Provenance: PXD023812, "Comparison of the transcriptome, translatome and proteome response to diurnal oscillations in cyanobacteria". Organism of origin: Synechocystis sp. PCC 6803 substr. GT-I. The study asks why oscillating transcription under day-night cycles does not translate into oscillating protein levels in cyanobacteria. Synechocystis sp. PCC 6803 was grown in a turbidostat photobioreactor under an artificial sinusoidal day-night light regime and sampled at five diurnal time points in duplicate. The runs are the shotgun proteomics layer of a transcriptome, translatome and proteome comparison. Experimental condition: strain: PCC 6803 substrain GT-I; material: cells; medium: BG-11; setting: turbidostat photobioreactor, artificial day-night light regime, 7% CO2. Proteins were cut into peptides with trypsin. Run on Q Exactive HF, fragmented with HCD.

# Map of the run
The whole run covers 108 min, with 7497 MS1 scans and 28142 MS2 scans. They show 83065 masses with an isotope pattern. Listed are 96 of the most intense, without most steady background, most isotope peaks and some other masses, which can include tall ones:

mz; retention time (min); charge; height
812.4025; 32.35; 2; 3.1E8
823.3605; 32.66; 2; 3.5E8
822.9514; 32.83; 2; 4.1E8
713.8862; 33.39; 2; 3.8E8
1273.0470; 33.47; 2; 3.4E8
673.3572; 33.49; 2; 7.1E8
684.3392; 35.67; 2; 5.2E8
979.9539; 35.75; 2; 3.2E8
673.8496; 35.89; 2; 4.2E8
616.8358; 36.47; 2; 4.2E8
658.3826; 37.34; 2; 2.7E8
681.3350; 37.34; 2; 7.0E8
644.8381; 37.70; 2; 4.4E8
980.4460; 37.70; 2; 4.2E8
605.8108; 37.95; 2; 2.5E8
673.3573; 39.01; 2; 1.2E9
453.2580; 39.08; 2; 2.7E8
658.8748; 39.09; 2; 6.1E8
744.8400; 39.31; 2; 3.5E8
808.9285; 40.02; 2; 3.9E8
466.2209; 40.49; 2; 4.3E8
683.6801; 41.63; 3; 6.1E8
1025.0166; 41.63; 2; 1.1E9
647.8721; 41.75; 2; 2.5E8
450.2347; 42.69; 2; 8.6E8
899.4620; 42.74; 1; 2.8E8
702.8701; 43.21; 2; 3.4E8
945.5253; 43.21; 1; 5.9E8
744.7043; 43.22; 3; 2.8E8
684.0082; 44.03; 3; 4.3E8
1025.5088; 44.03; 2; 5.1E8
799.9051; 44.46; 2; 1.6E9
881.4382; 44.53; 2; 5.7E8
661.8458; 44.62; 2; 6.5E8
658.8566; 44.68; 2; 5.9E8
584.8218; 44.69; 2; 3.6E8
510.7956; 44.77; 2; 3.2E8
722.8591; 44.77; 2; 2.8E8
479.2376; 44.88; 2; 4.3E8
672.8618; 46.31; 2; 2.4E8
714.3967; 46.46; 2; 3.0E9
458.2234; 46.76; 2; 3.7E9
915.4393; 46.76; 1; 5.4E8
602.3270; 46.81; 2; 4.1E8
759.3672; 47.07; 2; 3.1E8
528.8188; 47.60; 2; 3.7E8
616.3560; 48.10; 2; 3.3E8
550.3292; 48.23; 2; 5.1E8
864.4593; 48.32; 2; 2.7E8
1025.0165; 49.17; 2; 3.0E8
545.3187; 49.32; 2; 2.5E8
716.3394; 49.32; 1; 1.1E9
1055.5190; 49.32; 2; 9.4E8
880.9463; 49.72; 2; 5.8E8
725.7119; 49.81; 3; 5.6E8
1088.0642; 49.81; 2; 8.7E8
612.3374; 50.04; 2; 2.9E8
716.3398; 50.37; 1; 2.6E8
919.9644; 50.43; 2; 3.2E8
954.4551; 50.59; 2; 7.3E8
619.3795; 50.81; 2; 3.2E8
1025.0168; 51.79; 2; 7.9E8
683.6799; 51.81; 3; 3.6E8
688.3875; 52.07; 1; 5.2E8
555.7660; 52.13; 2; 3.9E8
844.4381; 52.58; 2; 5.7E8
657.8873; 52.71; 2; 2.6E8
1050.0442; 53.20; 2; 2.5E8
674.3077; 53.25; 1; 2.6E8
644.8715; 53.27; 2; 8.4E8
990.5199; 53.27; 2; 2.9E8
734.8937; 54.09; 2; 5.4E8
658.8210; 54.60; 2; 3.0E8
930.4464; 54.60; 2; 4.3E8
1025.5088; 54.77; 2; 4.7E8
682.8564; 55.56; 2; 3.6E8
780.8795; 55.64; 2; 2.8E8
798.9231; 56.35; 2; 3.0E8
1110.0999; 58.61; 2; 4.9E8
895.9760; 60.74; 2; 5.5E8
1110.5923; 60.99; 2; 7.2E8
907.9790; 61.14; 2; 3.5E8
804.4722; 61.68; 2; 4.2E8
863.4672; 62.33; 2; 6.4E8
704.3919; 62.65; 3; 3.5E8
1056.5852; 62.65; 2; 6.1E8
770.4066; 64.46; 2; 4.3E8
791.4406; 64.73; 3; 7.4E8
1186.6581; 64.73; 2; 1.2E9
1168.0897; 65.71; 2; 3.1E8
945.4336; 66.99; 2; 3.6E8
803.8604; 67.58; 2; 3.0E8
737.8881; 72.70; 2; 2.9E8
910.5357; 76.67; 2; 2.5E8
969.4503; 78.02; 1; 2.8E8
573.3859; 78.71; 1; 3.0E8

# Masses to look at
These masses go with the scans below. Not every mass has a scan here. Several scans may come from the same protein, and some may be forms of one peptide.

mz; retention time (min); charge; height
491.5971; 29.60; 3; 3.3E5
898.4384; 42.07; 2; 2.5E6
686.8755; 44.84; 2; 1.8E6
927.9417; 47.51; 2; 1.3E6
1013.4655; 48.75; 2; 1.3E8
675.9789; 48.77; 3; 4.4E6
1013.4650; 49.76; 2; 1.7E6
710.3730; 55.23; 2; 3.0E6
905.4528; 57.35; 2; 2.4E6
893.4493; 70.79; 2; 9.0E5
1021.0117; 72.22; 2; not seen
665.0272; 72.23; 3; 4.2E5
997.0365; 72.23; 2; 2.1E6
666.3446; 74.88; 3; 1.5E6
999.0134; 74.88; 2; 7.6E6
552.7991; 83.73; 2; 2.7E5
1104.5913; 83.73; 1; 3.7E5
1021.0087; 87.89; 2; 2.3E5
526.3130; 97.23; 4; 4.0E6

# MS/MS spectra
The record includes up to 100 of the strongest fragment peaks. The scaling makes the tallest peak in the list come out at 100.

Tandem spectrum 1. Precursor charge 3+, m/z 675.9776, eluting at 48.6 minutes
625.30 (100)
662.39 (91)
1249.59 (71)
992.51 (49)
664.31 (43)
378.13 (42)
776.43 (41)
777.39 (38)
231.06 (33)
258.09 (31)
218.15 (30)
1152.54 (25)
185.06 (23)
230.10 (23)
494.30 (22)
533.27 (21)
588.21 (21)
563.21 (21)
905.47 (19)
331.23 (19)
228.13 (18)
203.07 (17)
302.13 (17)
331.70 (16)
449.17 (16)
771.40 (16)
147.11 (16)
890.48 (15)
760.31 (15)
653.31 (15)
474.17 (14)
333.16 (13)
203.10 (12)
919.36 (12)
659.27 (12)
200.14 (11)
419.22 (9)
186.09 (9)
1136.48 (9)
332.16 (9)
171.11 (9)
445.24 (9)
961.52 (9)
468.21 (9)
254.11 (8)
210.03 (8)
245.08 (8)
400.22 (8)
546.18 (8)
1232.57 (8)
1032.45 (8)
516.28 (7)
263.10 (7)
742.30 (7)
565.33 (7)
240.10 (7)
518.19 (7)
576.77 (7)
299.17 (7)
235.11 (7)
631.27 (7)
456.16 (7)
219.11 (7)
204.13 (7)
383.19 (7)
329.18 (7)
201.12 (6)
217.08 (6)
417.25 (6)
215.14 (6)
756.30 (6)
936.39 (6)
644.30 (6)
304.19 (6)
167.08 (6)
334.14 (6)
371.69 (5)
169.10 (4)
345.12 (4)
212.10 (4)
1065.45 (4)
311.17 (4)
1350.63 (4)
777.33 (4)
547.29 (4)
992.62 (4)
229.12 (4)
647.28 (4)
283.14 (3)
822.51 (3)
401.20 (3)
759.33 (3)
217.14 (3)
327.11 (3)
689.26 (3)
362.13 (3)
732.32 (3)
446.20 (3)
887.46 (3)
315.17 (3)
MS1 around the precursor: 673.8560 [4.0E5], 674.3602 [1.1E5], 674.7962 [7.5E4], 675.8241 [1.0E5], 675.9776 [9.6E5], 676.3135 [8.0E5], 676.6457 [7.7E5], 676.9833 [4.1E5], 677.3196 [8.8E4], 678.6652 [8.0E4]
Peak annotations: 147.11 is y1 | 169.10 is int. PA | 186.09 is int. AN | 200.14 is y2-H2O | 201.12 is y2-NH3 | 203.07 is a2 | 212.10 is int. NP | 215.14 is int. LT | 217.08 is int. SE | 218.15 is y2 | 219.11 is int. FA | 228.13 is int. NL | 230.10 is int. PC(+57.02)-CO | 231.06 is b2 | 235.11 is int. AY | 258.09 is int. PC(+57.02) | 263.10 is int. DF | 283.14 is int. NPA | 299.17 is int. ANL | 311.17 is int. NLT-H2O | 327.11 is int. PC(+57.02)S-H2O | 329.18 is int. NLT | 331.23 is y3 | 331.70 is y6++ | 332.16 is int. PAY | 333.16 is int. FAN | 334.14 is int. DFA | 345.12 is int. PC(+57.02)S | 378.13 is b3 | 400.22 is int. ANLT | 445.24 is int. PAYL | 446.20 is int. NPAY | 449.17 is b4 | 474.17 is int. PC(+57.02)SE | 494.30 is y4 | 516.28 is int. PAYLA | 546.18 is b5-NH3 | 563.21 is b5 | 565.33 is y5 | 576.77 is y10++ | 588.21 is int. PC(+57.02)SEN | 625.30 is y11++ | 659.27 is b6-NH3 | 662.39 is y6 | 759.33 is b7-H2O | 760.31 is b7-NH3 | 776.43 is y7 | 887.46 is y8-H2O | 905.47 is y8 | 992.51 is y9 | 1152.54 is y10 | 1232.57 is y11-NH3 | 1249.59 is y11 | 1350.63 is y12
Best hit: DDFANLTPC(+57.02)SENPAYLAK (confidence 0.99)
Protein: Photosystem I reaction center subunit III (psaF, P29256)

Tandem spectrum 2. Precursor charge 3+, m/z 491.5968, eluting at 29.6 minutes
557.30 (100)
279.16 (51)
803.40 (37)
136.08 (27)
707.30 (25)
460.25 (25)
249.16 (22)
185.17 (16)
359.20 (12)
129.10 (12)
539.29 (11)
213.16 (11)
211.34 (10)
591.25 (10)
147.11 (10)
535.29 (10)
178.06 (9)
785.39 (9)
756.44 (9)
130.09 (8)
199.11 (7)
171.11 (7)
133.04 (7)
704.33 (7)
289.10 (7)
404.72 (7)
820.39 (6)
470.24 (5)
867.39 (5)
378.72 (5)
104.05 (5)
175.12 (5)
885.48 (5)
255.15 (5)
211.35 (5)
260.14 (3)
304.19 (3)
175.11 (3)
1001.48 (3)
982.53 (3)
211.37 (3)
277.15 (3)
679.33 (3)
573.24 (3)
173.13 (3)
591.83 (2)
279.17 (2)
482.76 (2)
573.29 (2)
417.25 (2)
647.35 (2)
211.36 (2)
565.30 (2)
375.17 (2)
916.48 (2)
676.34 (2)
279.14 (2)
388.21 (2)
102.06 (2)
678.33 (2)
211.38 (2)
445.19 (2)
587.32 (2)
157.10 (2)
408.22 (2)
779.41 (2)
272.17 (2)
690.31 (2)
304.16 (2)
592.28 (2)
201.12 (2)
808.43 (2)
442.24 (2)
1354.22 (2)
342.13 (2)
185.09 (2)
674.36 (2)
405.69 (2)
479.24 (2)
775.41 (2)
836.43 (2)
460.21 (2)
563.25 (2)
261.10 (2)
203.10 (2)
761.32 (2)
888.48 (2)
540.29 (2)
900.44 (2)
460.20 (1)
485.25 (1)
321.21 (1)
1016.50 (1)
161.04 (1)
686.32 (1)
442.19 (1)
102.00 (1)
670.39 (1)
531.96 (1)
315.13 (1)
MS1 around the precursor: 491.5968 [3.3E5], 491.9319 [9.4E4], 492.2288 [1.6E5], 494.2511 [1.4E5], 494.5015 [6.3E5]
Peak annotations: 102.06 is imm E | 104.05 is imm M | 157.10 is int. SP-CO | 171.11 is int. PT-CO | 175.12 is y1 | 185.09 is int. SP | 185.17 is a2 | 199.11 is int. PT | 213.16 is b2 | 255.15 is y2-NH3 | 260.14 is int. MK | 272.17 is y2 | 279.16 is y5++ | 359.20 is y3 | 375.17 is int. MKD | 442.24 is y4-H2O | 445.19 is int. DSEI | 460.20 is int. KDSE | 460.25 is y4 | 539.29 is y5-H2O | 557.30 is y5 | 565.30 is y10++ | 587.32 is b5 | 670.39 is y6 | 674.36 is b6 | 785.39 is b7-H2O | 803.40 is b7 | 916.48 is b8 | 1001.48 is y9
Best hit: LVMKDSEIPTSPR (confidence 0.99)
Protein: Photosystem I reaction center subunit III (psaF, P29256)

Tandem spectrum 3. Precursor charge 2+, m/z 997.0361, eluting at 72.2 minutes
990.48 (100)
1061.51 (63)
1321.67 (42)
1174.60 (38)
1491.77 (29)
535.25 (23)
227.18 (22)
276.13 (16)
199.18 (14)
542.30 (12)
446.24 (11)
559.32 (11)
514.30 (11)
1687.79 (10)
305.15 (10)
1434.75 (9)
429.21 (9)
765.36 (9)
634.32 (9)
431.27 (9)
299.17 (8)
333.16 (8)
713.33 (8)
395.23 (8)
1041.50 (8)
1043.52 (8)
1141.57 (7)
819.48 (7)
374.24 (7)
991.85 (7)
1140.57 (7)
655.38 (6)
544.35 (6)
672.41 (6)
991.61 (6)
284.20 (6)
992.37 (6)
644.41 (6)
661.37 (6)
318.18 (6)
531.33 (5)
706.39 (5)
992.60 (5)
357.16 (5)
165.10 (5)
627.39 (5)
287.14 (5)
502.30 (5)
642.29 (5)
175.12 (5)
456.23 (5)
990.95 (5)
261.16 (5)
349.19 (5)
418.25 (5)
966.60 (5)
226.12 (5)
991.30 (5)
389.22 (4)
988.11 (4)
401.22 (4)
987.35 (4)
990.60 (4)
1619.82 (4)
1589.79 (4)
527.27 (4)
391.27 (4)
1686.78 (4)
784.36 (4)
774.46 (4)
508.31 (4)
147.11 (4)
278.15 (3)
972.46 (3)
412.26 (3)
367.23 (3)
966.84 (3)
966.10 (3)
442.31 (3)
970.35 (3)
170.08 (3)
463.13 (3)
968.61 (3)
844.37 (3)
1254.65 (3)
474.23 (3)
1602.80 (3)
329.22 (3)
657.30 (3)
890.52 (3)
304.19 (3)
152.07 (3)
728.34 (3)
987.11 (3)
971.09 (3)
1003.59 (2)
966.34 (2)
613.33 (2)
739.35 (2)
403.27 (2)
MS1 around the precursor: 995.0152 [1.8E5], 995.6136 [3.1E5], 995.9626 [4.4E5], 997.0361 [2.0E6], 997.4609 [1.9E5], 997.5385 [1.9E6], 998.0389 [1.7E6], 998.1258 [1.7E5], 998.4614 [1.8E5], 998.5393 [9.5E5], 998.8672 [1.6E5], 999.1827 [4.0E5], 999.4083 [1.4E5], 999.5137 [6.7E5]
Peak annotations: 147.11 is y1 | 199.18 is a2 | 226.12 is int. PQ | 227.18 is b2 | 261.16 is int. LF | 276.13 is int. FQ | 278.15 is y2 | 299.17 is int. QGL | 318.18 is int. GLF | 333.16 is int. FQG | 349.19 is y3 | 357.16 is int. PQM | 374.24 is b3 | 389.22 is int. LFQ | 431.27 is int. GLFL | 446.24 is int. LFQG | 456.23 is int. PQMV | 502.30 is b4 | 531.33 is a5 | 535.25 is y5 | 542.30 is b5-NH3 | 559.32 is b5 | 634.32 is y6 | 642.29 is int. PQMVGE | 644.41 is a6 | 655.38 is b6-NH3 | 672.41 is b6 | 765.36 is y7 | 819.48 is b7 | 972.46 is y9-H2O | 990.48 is y9 | 1003.59 is b9 | 1061.51 is y10 | 1174.60 is y11 | 1321.67 is y12 | 1434.75 is y13 | 1491.77 is y14 | 1602.80 is y15-NH3 | 1619.82 is y15
Best hit: LLFQGLFLAPQMVGEAMK (confidence 0.99)
Protein: Slr0580 protein (slr0580, Q55407)

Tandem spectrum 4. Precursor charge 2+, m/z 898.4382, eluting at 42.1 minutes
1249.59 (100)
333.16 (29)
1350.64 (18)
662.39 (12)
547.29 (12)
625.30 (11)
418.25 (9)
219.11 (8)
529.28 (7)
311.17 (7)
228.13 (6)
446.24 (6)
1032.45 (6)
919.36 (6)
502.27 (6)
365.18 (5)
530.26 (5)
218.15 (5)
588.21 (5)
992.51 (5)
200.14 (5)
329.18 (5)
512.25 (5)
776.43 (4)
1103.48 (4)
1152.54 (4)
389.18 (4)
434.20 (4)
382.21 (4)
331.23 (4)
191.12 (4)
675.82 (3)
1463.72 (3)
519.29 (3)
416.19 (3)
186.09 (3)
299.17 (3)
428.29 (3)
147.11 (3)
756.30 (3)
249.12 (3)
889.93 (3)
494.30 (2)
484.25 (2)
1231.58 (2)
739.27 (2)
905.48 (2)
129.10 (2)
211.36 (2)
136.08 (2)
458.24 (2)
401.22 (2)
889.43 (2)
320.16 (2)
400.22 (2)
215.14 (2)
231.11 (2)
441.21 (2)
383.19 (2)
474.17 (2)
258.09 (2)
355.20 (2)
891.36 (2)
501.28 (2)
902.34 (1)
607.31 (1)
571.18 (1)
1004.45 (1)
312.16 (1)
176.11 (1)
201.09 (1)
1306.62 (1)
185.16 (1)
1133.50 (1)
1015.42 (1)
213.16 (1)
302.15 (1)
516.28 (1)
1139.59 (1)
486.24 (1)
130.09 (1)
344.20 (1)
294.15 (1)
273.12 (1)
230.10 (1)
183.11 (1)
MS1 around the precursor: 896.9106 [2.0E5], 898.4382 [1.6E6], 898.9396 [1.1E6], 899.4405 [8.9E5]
Against scan 1, this peptide measures about 230.05 Da lighter. Recurring here: that scan's y6, y7, y8, y9, y10, y11, y11++ and y12. Shifted by that mass: that scan's b4 to 219.11 (b2 here), b5 to 333.16 (b3 here).
Peak annotations: 129.10 is y1-H2O | 130.09 is y1-NH3 | 136.08 is imm Y | 147.11 is y1 | 186.09 is int. AN | 191.12 is a2 | 200.14 is y2-H2O | 215.14 is int. LT | 218.15 is y2 | 219.11 is b2 | 228.13 is int. NL | 230.10 is int. PC(+57.02)-CO | 258.09 is int. PC(+57.02) | 299.17 is int. ANL | 311.17 is int. NLT-H2O | 329.18 is int. NLT | 331.23 is y3 | 333.16 is b3 | 400.22 is int. ANLT | 418.25 is a4 | 446.24 is b4 | 474.17 is int. PC(+57.02)SE | 494.30 is y4 | 516.28 is int. PAYLA | 519.29 is a5 | 529.28 is b5-H2O | 530.26 is b5-NH3 | 547.29 is b5 | 588.21 is int. PC(+57.02)SEN | 625.30 is y11++ | 662.39 is y6 | 675.82 is y12++ | 776.43 is y7 | 889.43 is parent-H2O++ | 889.93 is parent-NH3++ | 905.48 is y8 | 992.51 is y9 | 1152.54 is y10 | 1231.58 is y11-H2O | 1249.59 is y11 | 1350.64 is y12 | 1463.72 is y13
Best hit: FANLTPC(+57.02)SENPAYLAK (confidence 0.99)
Protein: Photosystem I reaction center subunit III (psaF, P29256)

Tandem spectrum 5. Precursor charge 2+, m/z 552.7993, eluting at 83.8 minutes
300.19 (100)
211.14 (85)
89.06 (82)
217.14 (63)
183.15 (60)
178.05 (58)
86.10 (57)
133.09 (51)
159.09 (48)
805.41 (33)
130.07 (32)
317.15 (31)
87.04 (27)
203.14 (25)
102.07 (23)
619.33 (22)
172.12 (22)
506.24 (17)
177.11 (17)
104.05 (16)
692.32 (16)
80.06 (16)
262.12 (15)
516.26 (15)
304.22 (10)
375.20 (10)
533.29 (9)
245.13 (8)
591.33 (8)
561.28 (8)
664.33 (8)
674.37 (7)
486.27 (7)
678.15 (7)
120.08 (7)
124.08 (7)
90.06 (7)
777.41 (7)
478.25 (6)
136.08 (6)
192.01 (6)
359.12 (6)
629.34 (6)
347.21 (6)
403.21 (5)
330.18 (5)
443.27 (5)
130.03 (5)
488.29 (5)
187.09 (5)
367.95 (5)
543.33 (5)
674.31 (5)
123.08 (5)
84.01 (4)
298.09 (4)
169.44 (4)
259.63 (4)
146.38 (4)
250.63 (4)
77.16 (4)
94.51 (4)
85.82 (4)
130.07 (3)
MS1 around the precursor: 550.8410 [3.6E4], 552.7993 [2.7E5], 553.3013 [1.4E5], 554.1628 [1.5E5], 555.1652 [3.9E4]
Peak annotations: 86.10 is imm L/I | 90.06 is y1 | 104.05 is imm M | 120.08 is imm F | 159.09 is imm W | 203.14 is y2 | 217.14 is a2 | 245.13 is b2 | 262.12 is int. GGF | 300.19 is y3 | 375.20 is int. LGGF | 478.25 is a5 | 486.27 is y4 | 506.24 is b5 | 591.33 is a6 | 619.33 is b6 | 777.41 is a7 | 805.41 is b7
Best hit: MLGGFLWPLA (confidence 0.99)
Protein: Photosystem I reaction center subunit III (psaF, P29256)

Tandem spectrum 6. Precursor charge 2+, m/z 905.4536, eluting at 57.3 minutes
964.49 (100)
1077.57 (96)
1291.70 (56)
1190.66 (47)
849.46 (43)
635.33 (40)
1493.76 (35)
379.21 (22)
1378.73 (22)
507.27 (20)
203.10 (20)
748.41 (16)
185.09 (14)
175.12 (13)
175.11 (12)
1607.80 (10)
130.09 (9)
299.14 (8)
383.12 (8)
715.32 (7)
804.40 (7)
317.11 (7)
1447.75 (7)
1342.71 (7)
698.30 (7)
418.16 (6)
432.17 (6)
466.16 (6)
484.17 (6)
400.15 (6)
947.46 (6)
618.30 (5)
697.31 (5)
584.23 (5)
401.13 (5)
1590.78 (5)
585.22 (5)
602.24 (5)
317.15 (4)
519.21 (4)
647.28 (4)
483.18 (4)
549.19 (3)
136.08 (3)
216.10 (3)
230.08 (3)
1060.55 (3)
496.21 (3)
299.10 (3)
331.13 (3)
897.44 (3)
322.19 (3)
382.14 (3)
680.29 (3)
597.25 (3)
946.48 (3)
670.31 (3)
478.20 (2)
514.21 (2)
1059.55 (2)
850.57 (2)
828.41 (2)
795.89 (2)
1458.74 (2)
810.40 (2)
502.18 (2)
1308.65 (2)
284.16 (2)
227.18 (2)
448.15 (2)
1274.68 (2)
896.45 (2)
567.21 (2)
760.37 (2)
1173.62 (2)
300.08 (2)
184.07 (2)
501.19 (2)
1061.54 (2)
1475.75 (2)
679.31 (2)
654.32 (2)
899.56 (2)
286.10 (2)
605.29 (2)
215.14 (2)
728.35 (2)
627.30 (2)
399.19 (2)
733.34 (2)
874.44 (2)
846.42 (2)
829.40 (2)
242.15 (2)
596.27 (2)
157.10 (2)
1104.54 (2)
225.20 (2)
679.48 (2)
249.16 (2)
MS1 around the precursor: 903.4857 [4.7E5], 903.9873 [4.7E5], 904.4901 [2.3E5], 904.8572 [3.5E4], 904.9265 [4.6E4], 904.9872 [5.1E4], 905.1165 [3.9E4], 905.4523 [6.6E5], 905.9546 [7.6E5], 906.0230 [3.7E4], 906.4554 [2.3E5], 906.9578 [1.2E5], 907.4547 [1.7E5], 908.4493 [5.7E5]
Peak annotations: 175.11 is a2 | 175.12 is y1 | 185.09 is b2-H2O | 203.10 is b2 | 215.14 is int. TL | 216.10 is int. TN | 227.18 is int. LL | 230.08 is int. NN(+0.98) | 242.15 is int. IQ | 299.10 is int. NN(+0.98)S-H2O | 299.14 is b3-H2O | 317.11 is int. NN(+0.98)S | 317.15 is b3 | 322.19 is y2 | 331.13 is int. TNN(+0.98) | 379.21 is y3 | 418.16 is int. TNN(+0.98)S | 432.17 is b4 | 501.19 is b5-H2O | 502.18 is b5-NH3 | 507.27 is y4 | 519.21 is b5 | 602.24 is b6-H2O | 618.30 is y5-NH3 | 635.33 is y5 | 715.32 is b7-H2O | 733.34 is b7 | 748.41 is y6 | 795.89 is y14-NH3++ | 804.40 is y14++ | 828.41 is b8-H2O | 829.40 is b8-NH3 | 846.42 is b8 | 849.46 is y7 | 896.45 is parent-H2O++ | 946.48 is y8-H2O | 947.46 is y8-NH3 | 964.49 is y8 | 1059.55 is y9-H2O | 1060.55 is y9-H2O isotope | 1077.57 is y9 | 1173.62 is y10-NH3 | 1190.66 is y10 | 1274.68 is y11-NH3 | 1291.70 is y11 | 1378.73 is y12 | 1475.75 is y13-H2O | 1493.76 is y13 | 1590.78 is y14-NH3 | 1607.80 is y14
Best hit: TTNN(+0.98)STLLDTIQQGFR (confidence 0.99)
Protein: Uncharacterized thylakoid-associated protein sll0982 (sll0982, P73152)

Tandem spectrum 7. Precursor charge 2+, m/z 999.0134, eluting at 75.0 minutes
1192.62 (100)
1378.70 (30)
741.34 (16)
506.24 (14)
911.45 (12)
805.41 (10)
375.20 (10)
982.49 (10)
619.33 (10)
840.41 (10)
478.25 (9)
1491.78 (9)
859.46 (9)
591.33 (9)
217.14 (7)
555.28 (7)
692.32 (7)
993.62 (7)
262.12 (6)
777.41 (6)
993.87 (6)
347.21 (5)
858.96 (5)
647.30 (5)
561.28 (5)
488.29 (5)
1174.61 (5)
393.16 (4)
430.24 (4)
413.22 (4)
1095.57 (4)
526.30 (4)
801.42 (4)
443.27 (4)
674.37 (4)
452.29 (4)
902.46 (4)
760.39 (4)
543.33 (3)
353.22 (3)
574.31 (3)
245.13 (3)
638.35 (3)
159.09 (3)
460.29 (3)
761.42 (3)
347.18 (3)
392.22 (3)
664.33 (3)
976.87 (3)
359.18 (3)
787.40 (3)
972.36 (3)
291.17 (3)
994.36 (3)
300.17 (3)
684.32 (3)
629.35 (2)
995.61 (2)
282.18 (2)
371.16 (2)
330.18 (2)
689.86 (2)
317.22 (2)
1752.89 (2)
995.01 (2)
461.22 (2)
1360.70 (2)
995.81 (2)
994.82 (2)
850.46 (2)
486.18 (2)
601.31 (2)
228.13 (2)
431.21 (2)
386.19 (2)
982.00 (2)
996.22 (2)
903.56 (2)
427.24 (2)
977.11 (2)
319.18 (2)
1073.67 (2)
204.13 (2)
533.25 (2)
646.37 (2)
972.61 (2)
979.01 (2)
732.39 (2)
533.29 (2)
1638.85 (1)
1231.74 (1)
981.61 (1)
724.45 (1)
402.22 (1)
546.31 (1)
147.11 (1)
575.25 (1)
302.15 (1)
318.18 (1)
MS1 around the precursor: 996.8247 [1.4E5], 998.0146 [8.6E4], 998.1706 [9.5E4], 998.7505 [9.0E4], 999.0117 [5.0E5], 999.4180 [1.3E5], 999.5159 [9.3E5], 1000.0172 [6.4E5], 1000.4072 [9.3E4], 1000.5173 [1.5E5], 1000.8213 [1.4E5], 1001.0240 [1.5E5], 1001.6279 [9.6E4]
Compared with scan 5, this peptide measures about 892.43 Da heavier. Shared peaks include scan 5's b2, b5, b6 and b7. Shifted by that mass: that scan's y1 to 982.49 (y10 here), y2 to 1095.57 (y11 here), y3 to 1192.62 (y12 here), y4 to 1378.70 (y13 here).
Peak annotations: 147.11 is y1 | 159.09 is imm W | 204.13 is y2 | 217.14 is a2 | 228.13 is int. LGG | 245.13 is b2 | 262.12 is int. GGF | 282.18 is int. PLA | 291.17 is y3 | 300.17 is int. LW | 302.15 is b3 | 318.18 is int. GFL | 353.22 is int. PLAA | 359.18 is b4 | 375.20 is int. LGGF | 392.22 is y4 | 452.29 is int. PLAAV | 478.25 is a5 | 506.24 is b5 | 555.28 is y5 | 591.33 is a6 | 601.31 is b6-H2O | 619.33 is b6 | 684.32 is y6 | 689.86 is y13++ | 741.34 is y7 | 777.41 is a7 | 787.40 is b7-H2O | 805.41 is b7 | 840.41 is y8 | 902.46 is b8 | 911.45 is y9 | 982.49 is y10 | 1095.57 is y11 | 1174.61 is y12-H2O | 1192.62 is y12 | 1360.70 is y13-H2O | 1378.70 is y13 | 1491.78 is y14 | 1638.85 is y15 | 1752.89 is y17
Best hit: MLGGFLWPLAAVGEYTSGK (confidence 0.99)
Protein: Photosystem I reaction center subunit III (psaF, P29256)

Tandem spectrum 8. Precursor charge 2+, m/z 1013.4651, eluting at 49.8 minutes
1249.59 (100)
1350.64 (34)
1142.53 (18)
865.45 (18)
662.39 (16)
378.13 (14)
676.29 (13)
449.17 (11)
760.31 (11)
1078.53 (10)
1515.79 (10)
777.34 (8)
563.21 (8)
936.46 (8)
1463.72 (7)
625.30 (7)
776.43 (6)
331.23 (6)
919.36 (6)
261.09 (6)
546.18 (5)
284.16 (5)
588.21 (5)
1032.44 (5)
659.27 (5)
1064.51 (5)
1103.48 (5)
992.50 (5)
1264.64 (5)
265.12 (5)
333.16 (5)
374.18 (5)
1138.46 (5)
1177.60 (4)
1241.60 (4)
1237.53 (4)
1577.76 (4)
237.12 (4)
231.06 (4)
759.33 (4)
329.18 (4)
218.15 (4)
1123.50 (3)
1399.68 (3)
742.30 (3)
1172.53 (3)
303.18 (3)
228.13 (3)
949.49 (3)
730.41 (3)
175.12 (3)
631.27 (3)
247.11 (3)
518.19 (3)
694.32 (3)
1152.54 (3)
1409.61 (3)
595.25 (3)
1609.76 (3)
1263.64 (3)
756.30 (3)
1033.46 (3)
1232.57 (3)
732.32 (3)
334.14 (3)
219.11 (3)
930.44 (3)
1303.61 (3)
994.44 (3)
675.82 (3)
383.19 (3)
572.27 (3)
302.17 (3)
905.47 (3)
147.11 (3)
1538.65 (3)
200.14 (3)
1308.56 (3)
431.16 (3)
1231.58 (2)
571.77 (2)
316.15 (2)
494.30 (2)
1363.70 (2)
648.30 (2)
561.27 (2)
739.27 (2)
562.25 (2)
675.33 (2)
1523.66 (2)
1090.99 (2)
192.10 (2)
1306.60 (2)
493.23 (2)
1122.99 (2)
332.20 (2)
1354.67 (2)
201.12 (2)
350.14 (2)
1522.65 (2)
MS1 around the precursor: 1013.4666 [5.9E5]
The same neutral mass as scan 1, at another charge. The peaks in common include that scan's y6, y7, y8, y9, y10, y11, y11++ and y12.
Peak annotations: 147.11 is y1 | 200.14 is y2-H2O | 201.12 is y2-NH3 | 218.15 is y2 | 219.11 is int. FA | 228.13 is int. NL | 231.06 is b2 | 329.18 is int. NLT | 331.23 is y3 | 333.16 is int. FAN | 334.14 is int. DFA | 350.14 is a3 | 378.13 is b3 | 431.16 is b4-H2O | 449.17 is b4 | 494.30 is y4 | 546.18 is b5-NH3 | 563.21 is b5 | 588.21 is int. PC(+57.02)SEN | 625.30 is y11++ | 648.30 is a6 | 659.27 is b6-NH3 | 662.39 is y6 | 675.82 is y12++ | 676.29 is b6 | 759.33 is b7-H2O | 760.31 is b7-NH3 | 776.43 is y7 | 777.34 is b7 | 905.47 is y8 | 992.50 is y9 | 1152.54 is y10 | 1231.58 is y11-H2O | 1232.57 is y11-NH3 | 1249.59 is y11 | 1350.64 is y12 | 1463.72 is y13 | 1577.76 is y14
Best hit: DDFANLTPC(+57.02)SENPAYLAK (confidence 0.99)
Protein: Photosystem I reaction center subunit III (psaF, P29256)

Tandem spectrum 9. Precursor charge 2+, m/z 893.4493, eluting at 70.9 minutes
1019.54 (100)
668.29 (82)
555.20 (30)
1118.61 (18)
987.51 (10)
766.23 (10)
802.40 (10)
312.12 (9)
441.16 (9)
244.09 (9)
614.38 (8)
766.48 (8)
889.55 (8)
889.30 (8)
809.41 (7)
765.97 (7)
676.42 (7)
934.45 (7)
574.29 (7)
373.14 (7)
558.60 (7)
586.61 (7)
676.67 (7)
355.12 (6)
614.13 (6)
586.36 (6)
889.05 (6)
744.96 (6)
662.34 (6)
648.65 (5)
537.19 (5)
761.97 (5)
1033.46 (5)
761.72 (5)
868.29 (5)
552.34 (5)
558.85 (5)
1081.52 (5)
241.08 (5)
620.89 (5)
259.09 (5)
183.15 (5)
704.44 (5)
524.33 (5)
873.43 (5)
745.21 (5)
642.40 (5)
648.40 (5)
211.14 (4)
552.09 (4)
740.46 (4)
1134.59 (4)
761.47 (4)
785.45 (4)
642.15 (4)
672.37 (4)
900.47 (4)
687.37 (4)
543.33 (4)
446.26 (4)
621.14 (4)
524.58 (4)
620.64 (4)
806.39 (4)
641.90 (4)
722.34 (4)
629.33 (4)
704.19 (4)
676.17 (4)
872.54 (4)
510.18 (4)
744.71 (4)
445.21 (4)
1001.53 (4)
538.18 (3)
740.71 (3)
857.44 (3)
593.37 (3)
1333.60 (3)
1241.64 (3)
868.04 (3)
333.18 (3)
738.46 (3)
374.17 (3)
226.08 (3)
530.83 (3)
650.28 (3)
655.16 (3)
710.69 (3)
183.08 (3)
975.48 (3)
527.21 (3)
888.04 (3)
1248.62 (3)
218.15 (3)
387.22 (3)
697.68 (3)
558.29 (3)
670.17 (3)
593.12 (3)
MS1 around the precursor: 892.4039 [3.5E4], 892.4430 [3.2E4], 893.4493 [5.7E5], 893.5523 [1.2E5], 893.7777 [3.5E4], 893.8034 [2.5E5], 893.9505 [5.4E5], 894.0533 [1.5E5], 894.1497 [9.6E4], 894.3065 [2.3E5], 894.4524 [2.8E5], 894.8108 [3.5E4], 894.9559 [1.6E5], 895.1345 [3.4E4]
Peak annotations: 183.08 is b2 | 183.15 is int. PI-CO | 211.14 is int. PI | 218.15 is y2 | 226.08 is int. EN-H2O | 241.08 is int. EE-H2O | 244.09 is int. EN | 259.09 is int. EE | 312.12 is b3 | 333.18 is y3 | 355.12 is int. EEN-H2O | 373.14 is int. EEN | 441.16 is b4 | 446.26 is y4 | 527.21 is a5 | 537.19 is b5-H2O | 538.18 is b5-NH3 | 555.20 is b5 | 574.29 is int. PIFSE | 650.28 is b6-H2O | 662.34 is y6 | 668.29 is b6 | 687.37 is int. PIFSEI | 809.41 is y7 | 1001.53 is y9-H2O | 1019.54 is y9 | 1118.61 is y10
Best hit: (-17.03)-QAEENLVPIFSEIDAK (confidence 0.99)
Protein: Slr0580 protein (slr0580, Q55407)

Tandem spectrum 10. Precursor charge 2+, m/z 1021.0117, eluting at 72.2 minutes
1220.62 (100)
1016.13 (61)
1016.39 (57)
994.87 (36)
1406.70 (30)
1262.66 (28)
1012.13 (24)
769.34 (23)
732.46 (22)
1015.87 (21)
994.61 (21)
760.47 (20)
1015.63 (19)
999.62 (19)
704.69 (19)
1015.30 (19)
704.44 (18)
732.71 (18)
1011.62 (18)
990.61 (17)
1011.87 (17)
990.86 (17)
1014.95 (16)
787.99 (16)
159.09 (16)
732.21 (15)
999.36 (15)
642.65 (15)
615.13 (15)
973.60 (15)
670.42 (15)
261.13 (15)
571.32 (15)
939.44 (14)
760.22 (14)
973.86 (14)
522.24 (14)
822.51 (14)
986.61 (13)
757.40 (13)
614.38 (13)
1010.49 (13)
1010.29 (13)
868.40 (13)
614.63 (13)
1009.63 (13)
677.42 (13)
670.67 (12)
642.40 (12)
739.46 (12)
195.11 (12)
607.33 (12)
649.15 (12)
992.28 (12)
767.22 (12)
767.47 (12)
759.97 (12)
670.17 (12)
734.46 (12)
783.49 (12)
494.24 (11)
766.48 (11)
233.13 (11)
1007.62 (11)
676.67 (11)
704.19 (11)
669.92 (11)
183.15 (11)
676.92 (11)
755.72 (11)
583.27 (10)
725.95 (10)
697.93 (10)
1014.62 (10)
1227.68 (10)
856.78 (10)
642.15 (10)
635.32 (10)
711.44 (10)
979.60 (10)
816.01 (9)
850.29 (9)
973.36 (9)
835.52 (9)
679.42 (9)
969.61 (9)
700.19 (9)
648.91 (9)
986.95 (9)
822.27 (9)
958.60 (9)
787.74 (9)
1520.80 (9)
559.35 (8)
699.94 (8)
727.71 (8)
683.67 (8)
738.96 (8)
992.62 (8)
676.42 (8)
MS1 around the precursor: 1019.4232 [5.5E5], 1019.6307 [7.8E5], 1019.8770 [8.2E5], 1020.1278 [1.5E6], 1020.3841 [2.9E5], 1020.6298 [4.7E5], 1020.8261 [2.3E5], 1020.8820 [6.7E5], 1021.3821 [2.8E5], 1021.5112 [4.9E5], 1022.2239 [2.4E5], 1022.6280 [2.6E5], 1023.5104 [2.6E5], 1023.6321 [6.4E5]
Peak annotations: 159.09 is imm W | 233.13 is a2 | 261.13 is b2 | 494.24 is a5 | 522.24 is b5 | 571.32 is b6-CH4SO | 583.27 is y5 | 607.33 is a6 | 635.32 is b6 | 757.40 is b7-CH4SO | 769.34 is y7 | 868.40 is y8 | 939.44 is y9 | 1010.49 is y10 | 1220.62 is y12 | 1406.70 is y13
Best hit: M(+15.99)LGGFLWPLAAVGEYTS(+27.99)GK (confidence 0.50); M(+15.99)LGGFLWPLAAVGEYT(+27.99)SGK (confidence 0.35)
Protein: Photosystem I reaction center subunit III (psaF, P29256)

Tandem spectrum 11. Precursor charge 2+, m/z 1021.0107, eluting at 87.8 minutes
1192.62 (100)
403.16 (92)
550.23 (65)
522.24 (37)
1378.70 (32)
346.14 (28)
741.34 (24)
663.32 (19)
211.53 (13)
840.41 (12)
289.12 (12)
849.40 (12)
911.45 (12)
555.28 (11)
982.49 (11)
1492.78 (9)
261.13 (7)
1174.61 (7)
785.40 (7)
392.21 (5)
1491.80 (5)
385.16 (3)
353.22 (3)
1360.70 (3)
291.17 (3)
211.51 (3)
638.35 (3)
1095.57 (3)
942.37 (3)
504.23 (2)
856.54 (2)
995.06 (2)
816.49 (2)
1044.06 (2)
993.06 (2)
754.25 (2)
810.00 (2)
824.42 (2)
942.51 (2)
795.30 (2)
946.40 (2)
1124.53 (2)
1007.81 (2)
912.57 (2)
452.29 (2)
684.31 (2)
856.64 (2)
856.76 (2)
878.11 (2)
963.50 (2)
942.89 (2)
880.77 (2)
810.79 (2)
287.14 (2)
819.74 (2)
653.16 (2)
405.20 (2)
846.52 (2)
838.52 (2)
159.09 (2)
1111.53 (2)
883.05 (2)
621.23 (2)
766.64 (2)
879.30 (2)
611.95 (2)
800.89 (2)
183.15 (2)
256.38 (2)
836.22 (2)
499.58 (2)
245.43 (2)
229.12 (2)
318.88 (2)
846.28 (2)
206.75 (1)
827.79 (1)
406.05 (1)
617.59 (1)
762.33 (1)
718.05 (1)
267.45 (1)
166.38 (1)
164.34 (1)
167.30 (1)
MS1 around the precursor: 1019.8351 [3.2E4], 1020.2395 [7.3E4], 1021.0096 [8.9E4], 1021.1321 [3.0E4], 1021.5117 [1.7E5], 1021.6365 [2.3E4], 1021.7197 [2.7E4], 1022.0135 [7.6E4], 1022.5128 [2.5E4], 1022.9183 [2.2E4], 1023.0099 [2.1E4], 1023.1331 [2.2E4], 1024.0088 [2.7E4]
Relative to scan 7, the neutral mass is about 43.99 Da heavier. Recurring here: scan 7's y7, y8, y9, y10, y11, y12, y13 and y14. Moved by the same mass: that scan's b2 to 289.12, b3 to 346.14, b4 to 403.16, b5 to 550.23, b6 to 663.32.
Peak annotations: 159.09 is imm W | 261.13 is a2 | 289.12 is b2 | 291.17 is y3 | 346.14 is b3 | 353.22 is int. PLAA | 385.16 is b4-H2O | 392.21 is y4 | 403.16 is b4 | 452.29 is int. PLAAV | 522.24 is a5 | 550.23 is b5 | 555.28 is y5 | 663.32 is b6 | 684.31 is y6 | 741.34 is y7 | 785.40 is b7-CH4SO | 840.41 is y8 | 849.40 is b7 | 911.45 is y9 | 982.49 is y10 | 1095.57 is y11 | 1174.61 is y12-H2O | 1192.62 is y12 | 1360.70 is y13-H2O | 1378.70 is y13 | 1491.80 is y14
Best hit: (+27.99)-M(+15.99)LGGFLWPLAAVGEYTSGK (confidence 0.90)
Protein: Photosystem I reaction center subunit III (psaF, P29256)

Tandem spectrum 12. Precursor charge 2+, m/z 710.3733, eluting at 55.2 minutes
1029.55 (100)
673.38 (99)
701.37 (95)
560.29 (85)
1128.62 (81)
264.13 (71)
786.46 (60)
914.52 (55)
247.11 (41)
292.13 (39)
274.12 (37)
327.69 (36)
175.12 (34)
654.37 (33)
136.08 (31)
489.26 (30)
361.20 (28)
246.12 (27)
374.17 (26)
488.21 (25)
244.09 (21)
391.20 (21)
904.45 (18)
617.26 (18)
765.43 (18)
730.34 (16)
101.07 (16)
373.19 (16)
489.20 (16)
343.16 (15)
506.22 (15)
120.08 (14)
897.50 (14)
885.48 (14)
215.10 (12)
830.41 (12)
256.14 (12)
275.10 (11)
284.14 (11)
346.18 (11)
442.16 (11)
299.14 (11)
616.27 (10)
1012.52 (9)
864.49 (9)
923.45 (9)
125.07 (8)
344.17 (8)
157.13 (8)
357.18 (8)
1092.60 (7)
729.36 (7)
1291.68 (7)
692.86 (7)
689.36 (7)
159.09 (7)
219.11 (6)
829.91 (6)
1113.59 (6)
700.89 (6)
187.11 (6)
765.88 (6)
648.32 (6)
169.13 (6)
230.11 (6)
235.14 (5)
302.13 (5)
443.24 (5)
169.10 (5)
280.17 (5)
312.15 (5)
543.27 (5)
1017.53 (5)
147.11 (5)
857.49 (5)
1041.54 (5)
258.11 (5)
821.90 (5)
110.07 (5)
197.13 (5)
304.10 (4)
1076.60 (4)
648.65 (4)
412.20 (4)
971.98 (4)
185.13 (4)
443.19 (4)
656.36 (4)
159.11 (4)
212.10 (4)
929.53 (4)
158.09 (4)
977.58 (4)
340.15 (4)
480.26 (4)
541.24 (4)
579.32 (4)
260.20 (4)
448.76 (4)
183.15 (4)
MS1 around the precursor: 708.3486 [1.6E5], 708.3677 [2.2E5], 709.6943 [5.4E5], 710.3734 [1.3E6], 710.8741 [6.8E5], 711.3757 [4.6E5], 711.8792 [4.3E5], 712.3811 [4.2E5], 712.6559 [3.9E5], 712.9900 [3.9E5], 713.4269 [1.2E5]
Peak annotations: 101.07 is a1 | 136.08 is imm Y | 157.13 is int. LA-CO | 158.09 is y1-NH3 | 159.09 is imm W | 175.12 is y1 | 185.13 is int. LA | 187.11 is int. VD-CO | 215.10 is int. VD | 244.09 is int. DQ | 264.13 is a2 | 274.12 is b2-H2O | 275.10 is b2-NH3 | 292.13 is b2 | 343.16 is int. VDQ | 344.17 is y2-NH3 | 357.18 is int. DQL | 361.20 is y2 | 373.19 is b3-H2O | 374.17 is b3-NH3 | 391.20 is b3 | 488.21 is b4-H2O | 489.20 is b4-NH3 | 489.26 is y3 | 506.22 is b4 | 543.27 is y4-NH3 | 560.29 is y4 | 616.27 is b5-H2O | 617.26 is b5-NH3 | 673.38 is y5 | 701.37 is parent-H2O++ | 729.36 is b6-H2O | 730.34 is b6-NH3 | 786.46 is y6 | 897.50 is y7-NH3 | 914.52 is y7 | 1012.52 is y8-NH3 | 1029.55 is y8 | 1041.54 is b9-H2O | 1128.62 is y9 | 1291.68 is y10
Best hit: QYVDQLLAQWR (confidence 0.99)
Protein: Uncharacterized thylakoid-associated protein sll0982 (sll0982, P73152)

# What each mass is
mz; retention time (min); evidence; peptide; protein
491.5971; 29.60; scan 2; LVMKDSEIPTSPR; psaF
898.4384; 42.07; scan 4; FANLTPC(+57.02)SENPAYLAK; psaF
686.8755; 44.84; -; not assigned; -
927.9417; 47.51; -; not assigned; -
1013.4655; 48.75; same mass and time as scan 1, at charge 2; DDFANLTPC(+57.02)SENPAYLAK; psaF
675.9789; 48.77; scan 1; DDFANLTPC(+57.02)SENPAYLAK; psaF
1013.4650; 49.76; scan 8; DDFANLTPC(+57.02)SENPAYLAK; psaF
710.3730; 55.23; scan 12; QYVDQLLAQWR; sll0982
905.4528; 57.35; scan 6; TTNN(+0.98)STLLDTIQQGFR; sll0982
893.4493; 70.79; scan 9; (-17.03)-QAEENLVPIFSEIDAK; Slr0580 protein (Q55407)
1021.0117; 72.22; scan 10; M(+15.99)LGGFLWPLAAVGEYTS(+27.99)GK (site uncertain); psaF
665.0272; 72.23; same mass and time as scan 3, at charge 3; LLFQGLFLAPQMVGEAMK; Slr0580 protein (Q55407)
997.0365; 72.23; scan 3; LLFQGLFLAPQMVGEAMK; Slr0580 protein (Q55407)
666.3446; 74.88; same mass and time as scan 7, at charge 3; MLGGFLWPLAAVGEYTSGK; psaF
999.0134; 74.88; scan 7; MLGGFLWPLAAVGEYTSGK; psaF
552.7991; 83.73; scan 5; MLGGFLWPLA; psaF
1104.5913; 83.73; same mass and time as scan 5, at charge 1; MLGGFLWPLA; psaF
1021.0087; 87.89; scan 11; (+27.99)-M(+15.99)LGGFLWPLAAVGEYTSGK; psaF
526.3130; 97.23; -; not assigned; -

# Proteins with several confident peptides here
- Scans 1, 2, 4, 5, 7, 8, 10 and 11: 5 peptides of Photosystem I reaction center subunit III (psaF, P29256). These scans cover residues 24-41 and 134-165 of its 165 residues.
- Scans 3 and 9: 2 peptides of Slr0580 protein (slr0580, Q55407). These scans cover residues 9-24 and 270-287 of its 415 residues.
- Scans 6 and 12: 2 peptides of Uncharacterized thylakoid-associated protein sll0982 (sll0982, P73152). These scans cover residues 2-17 and 67-77 of its 128 residues.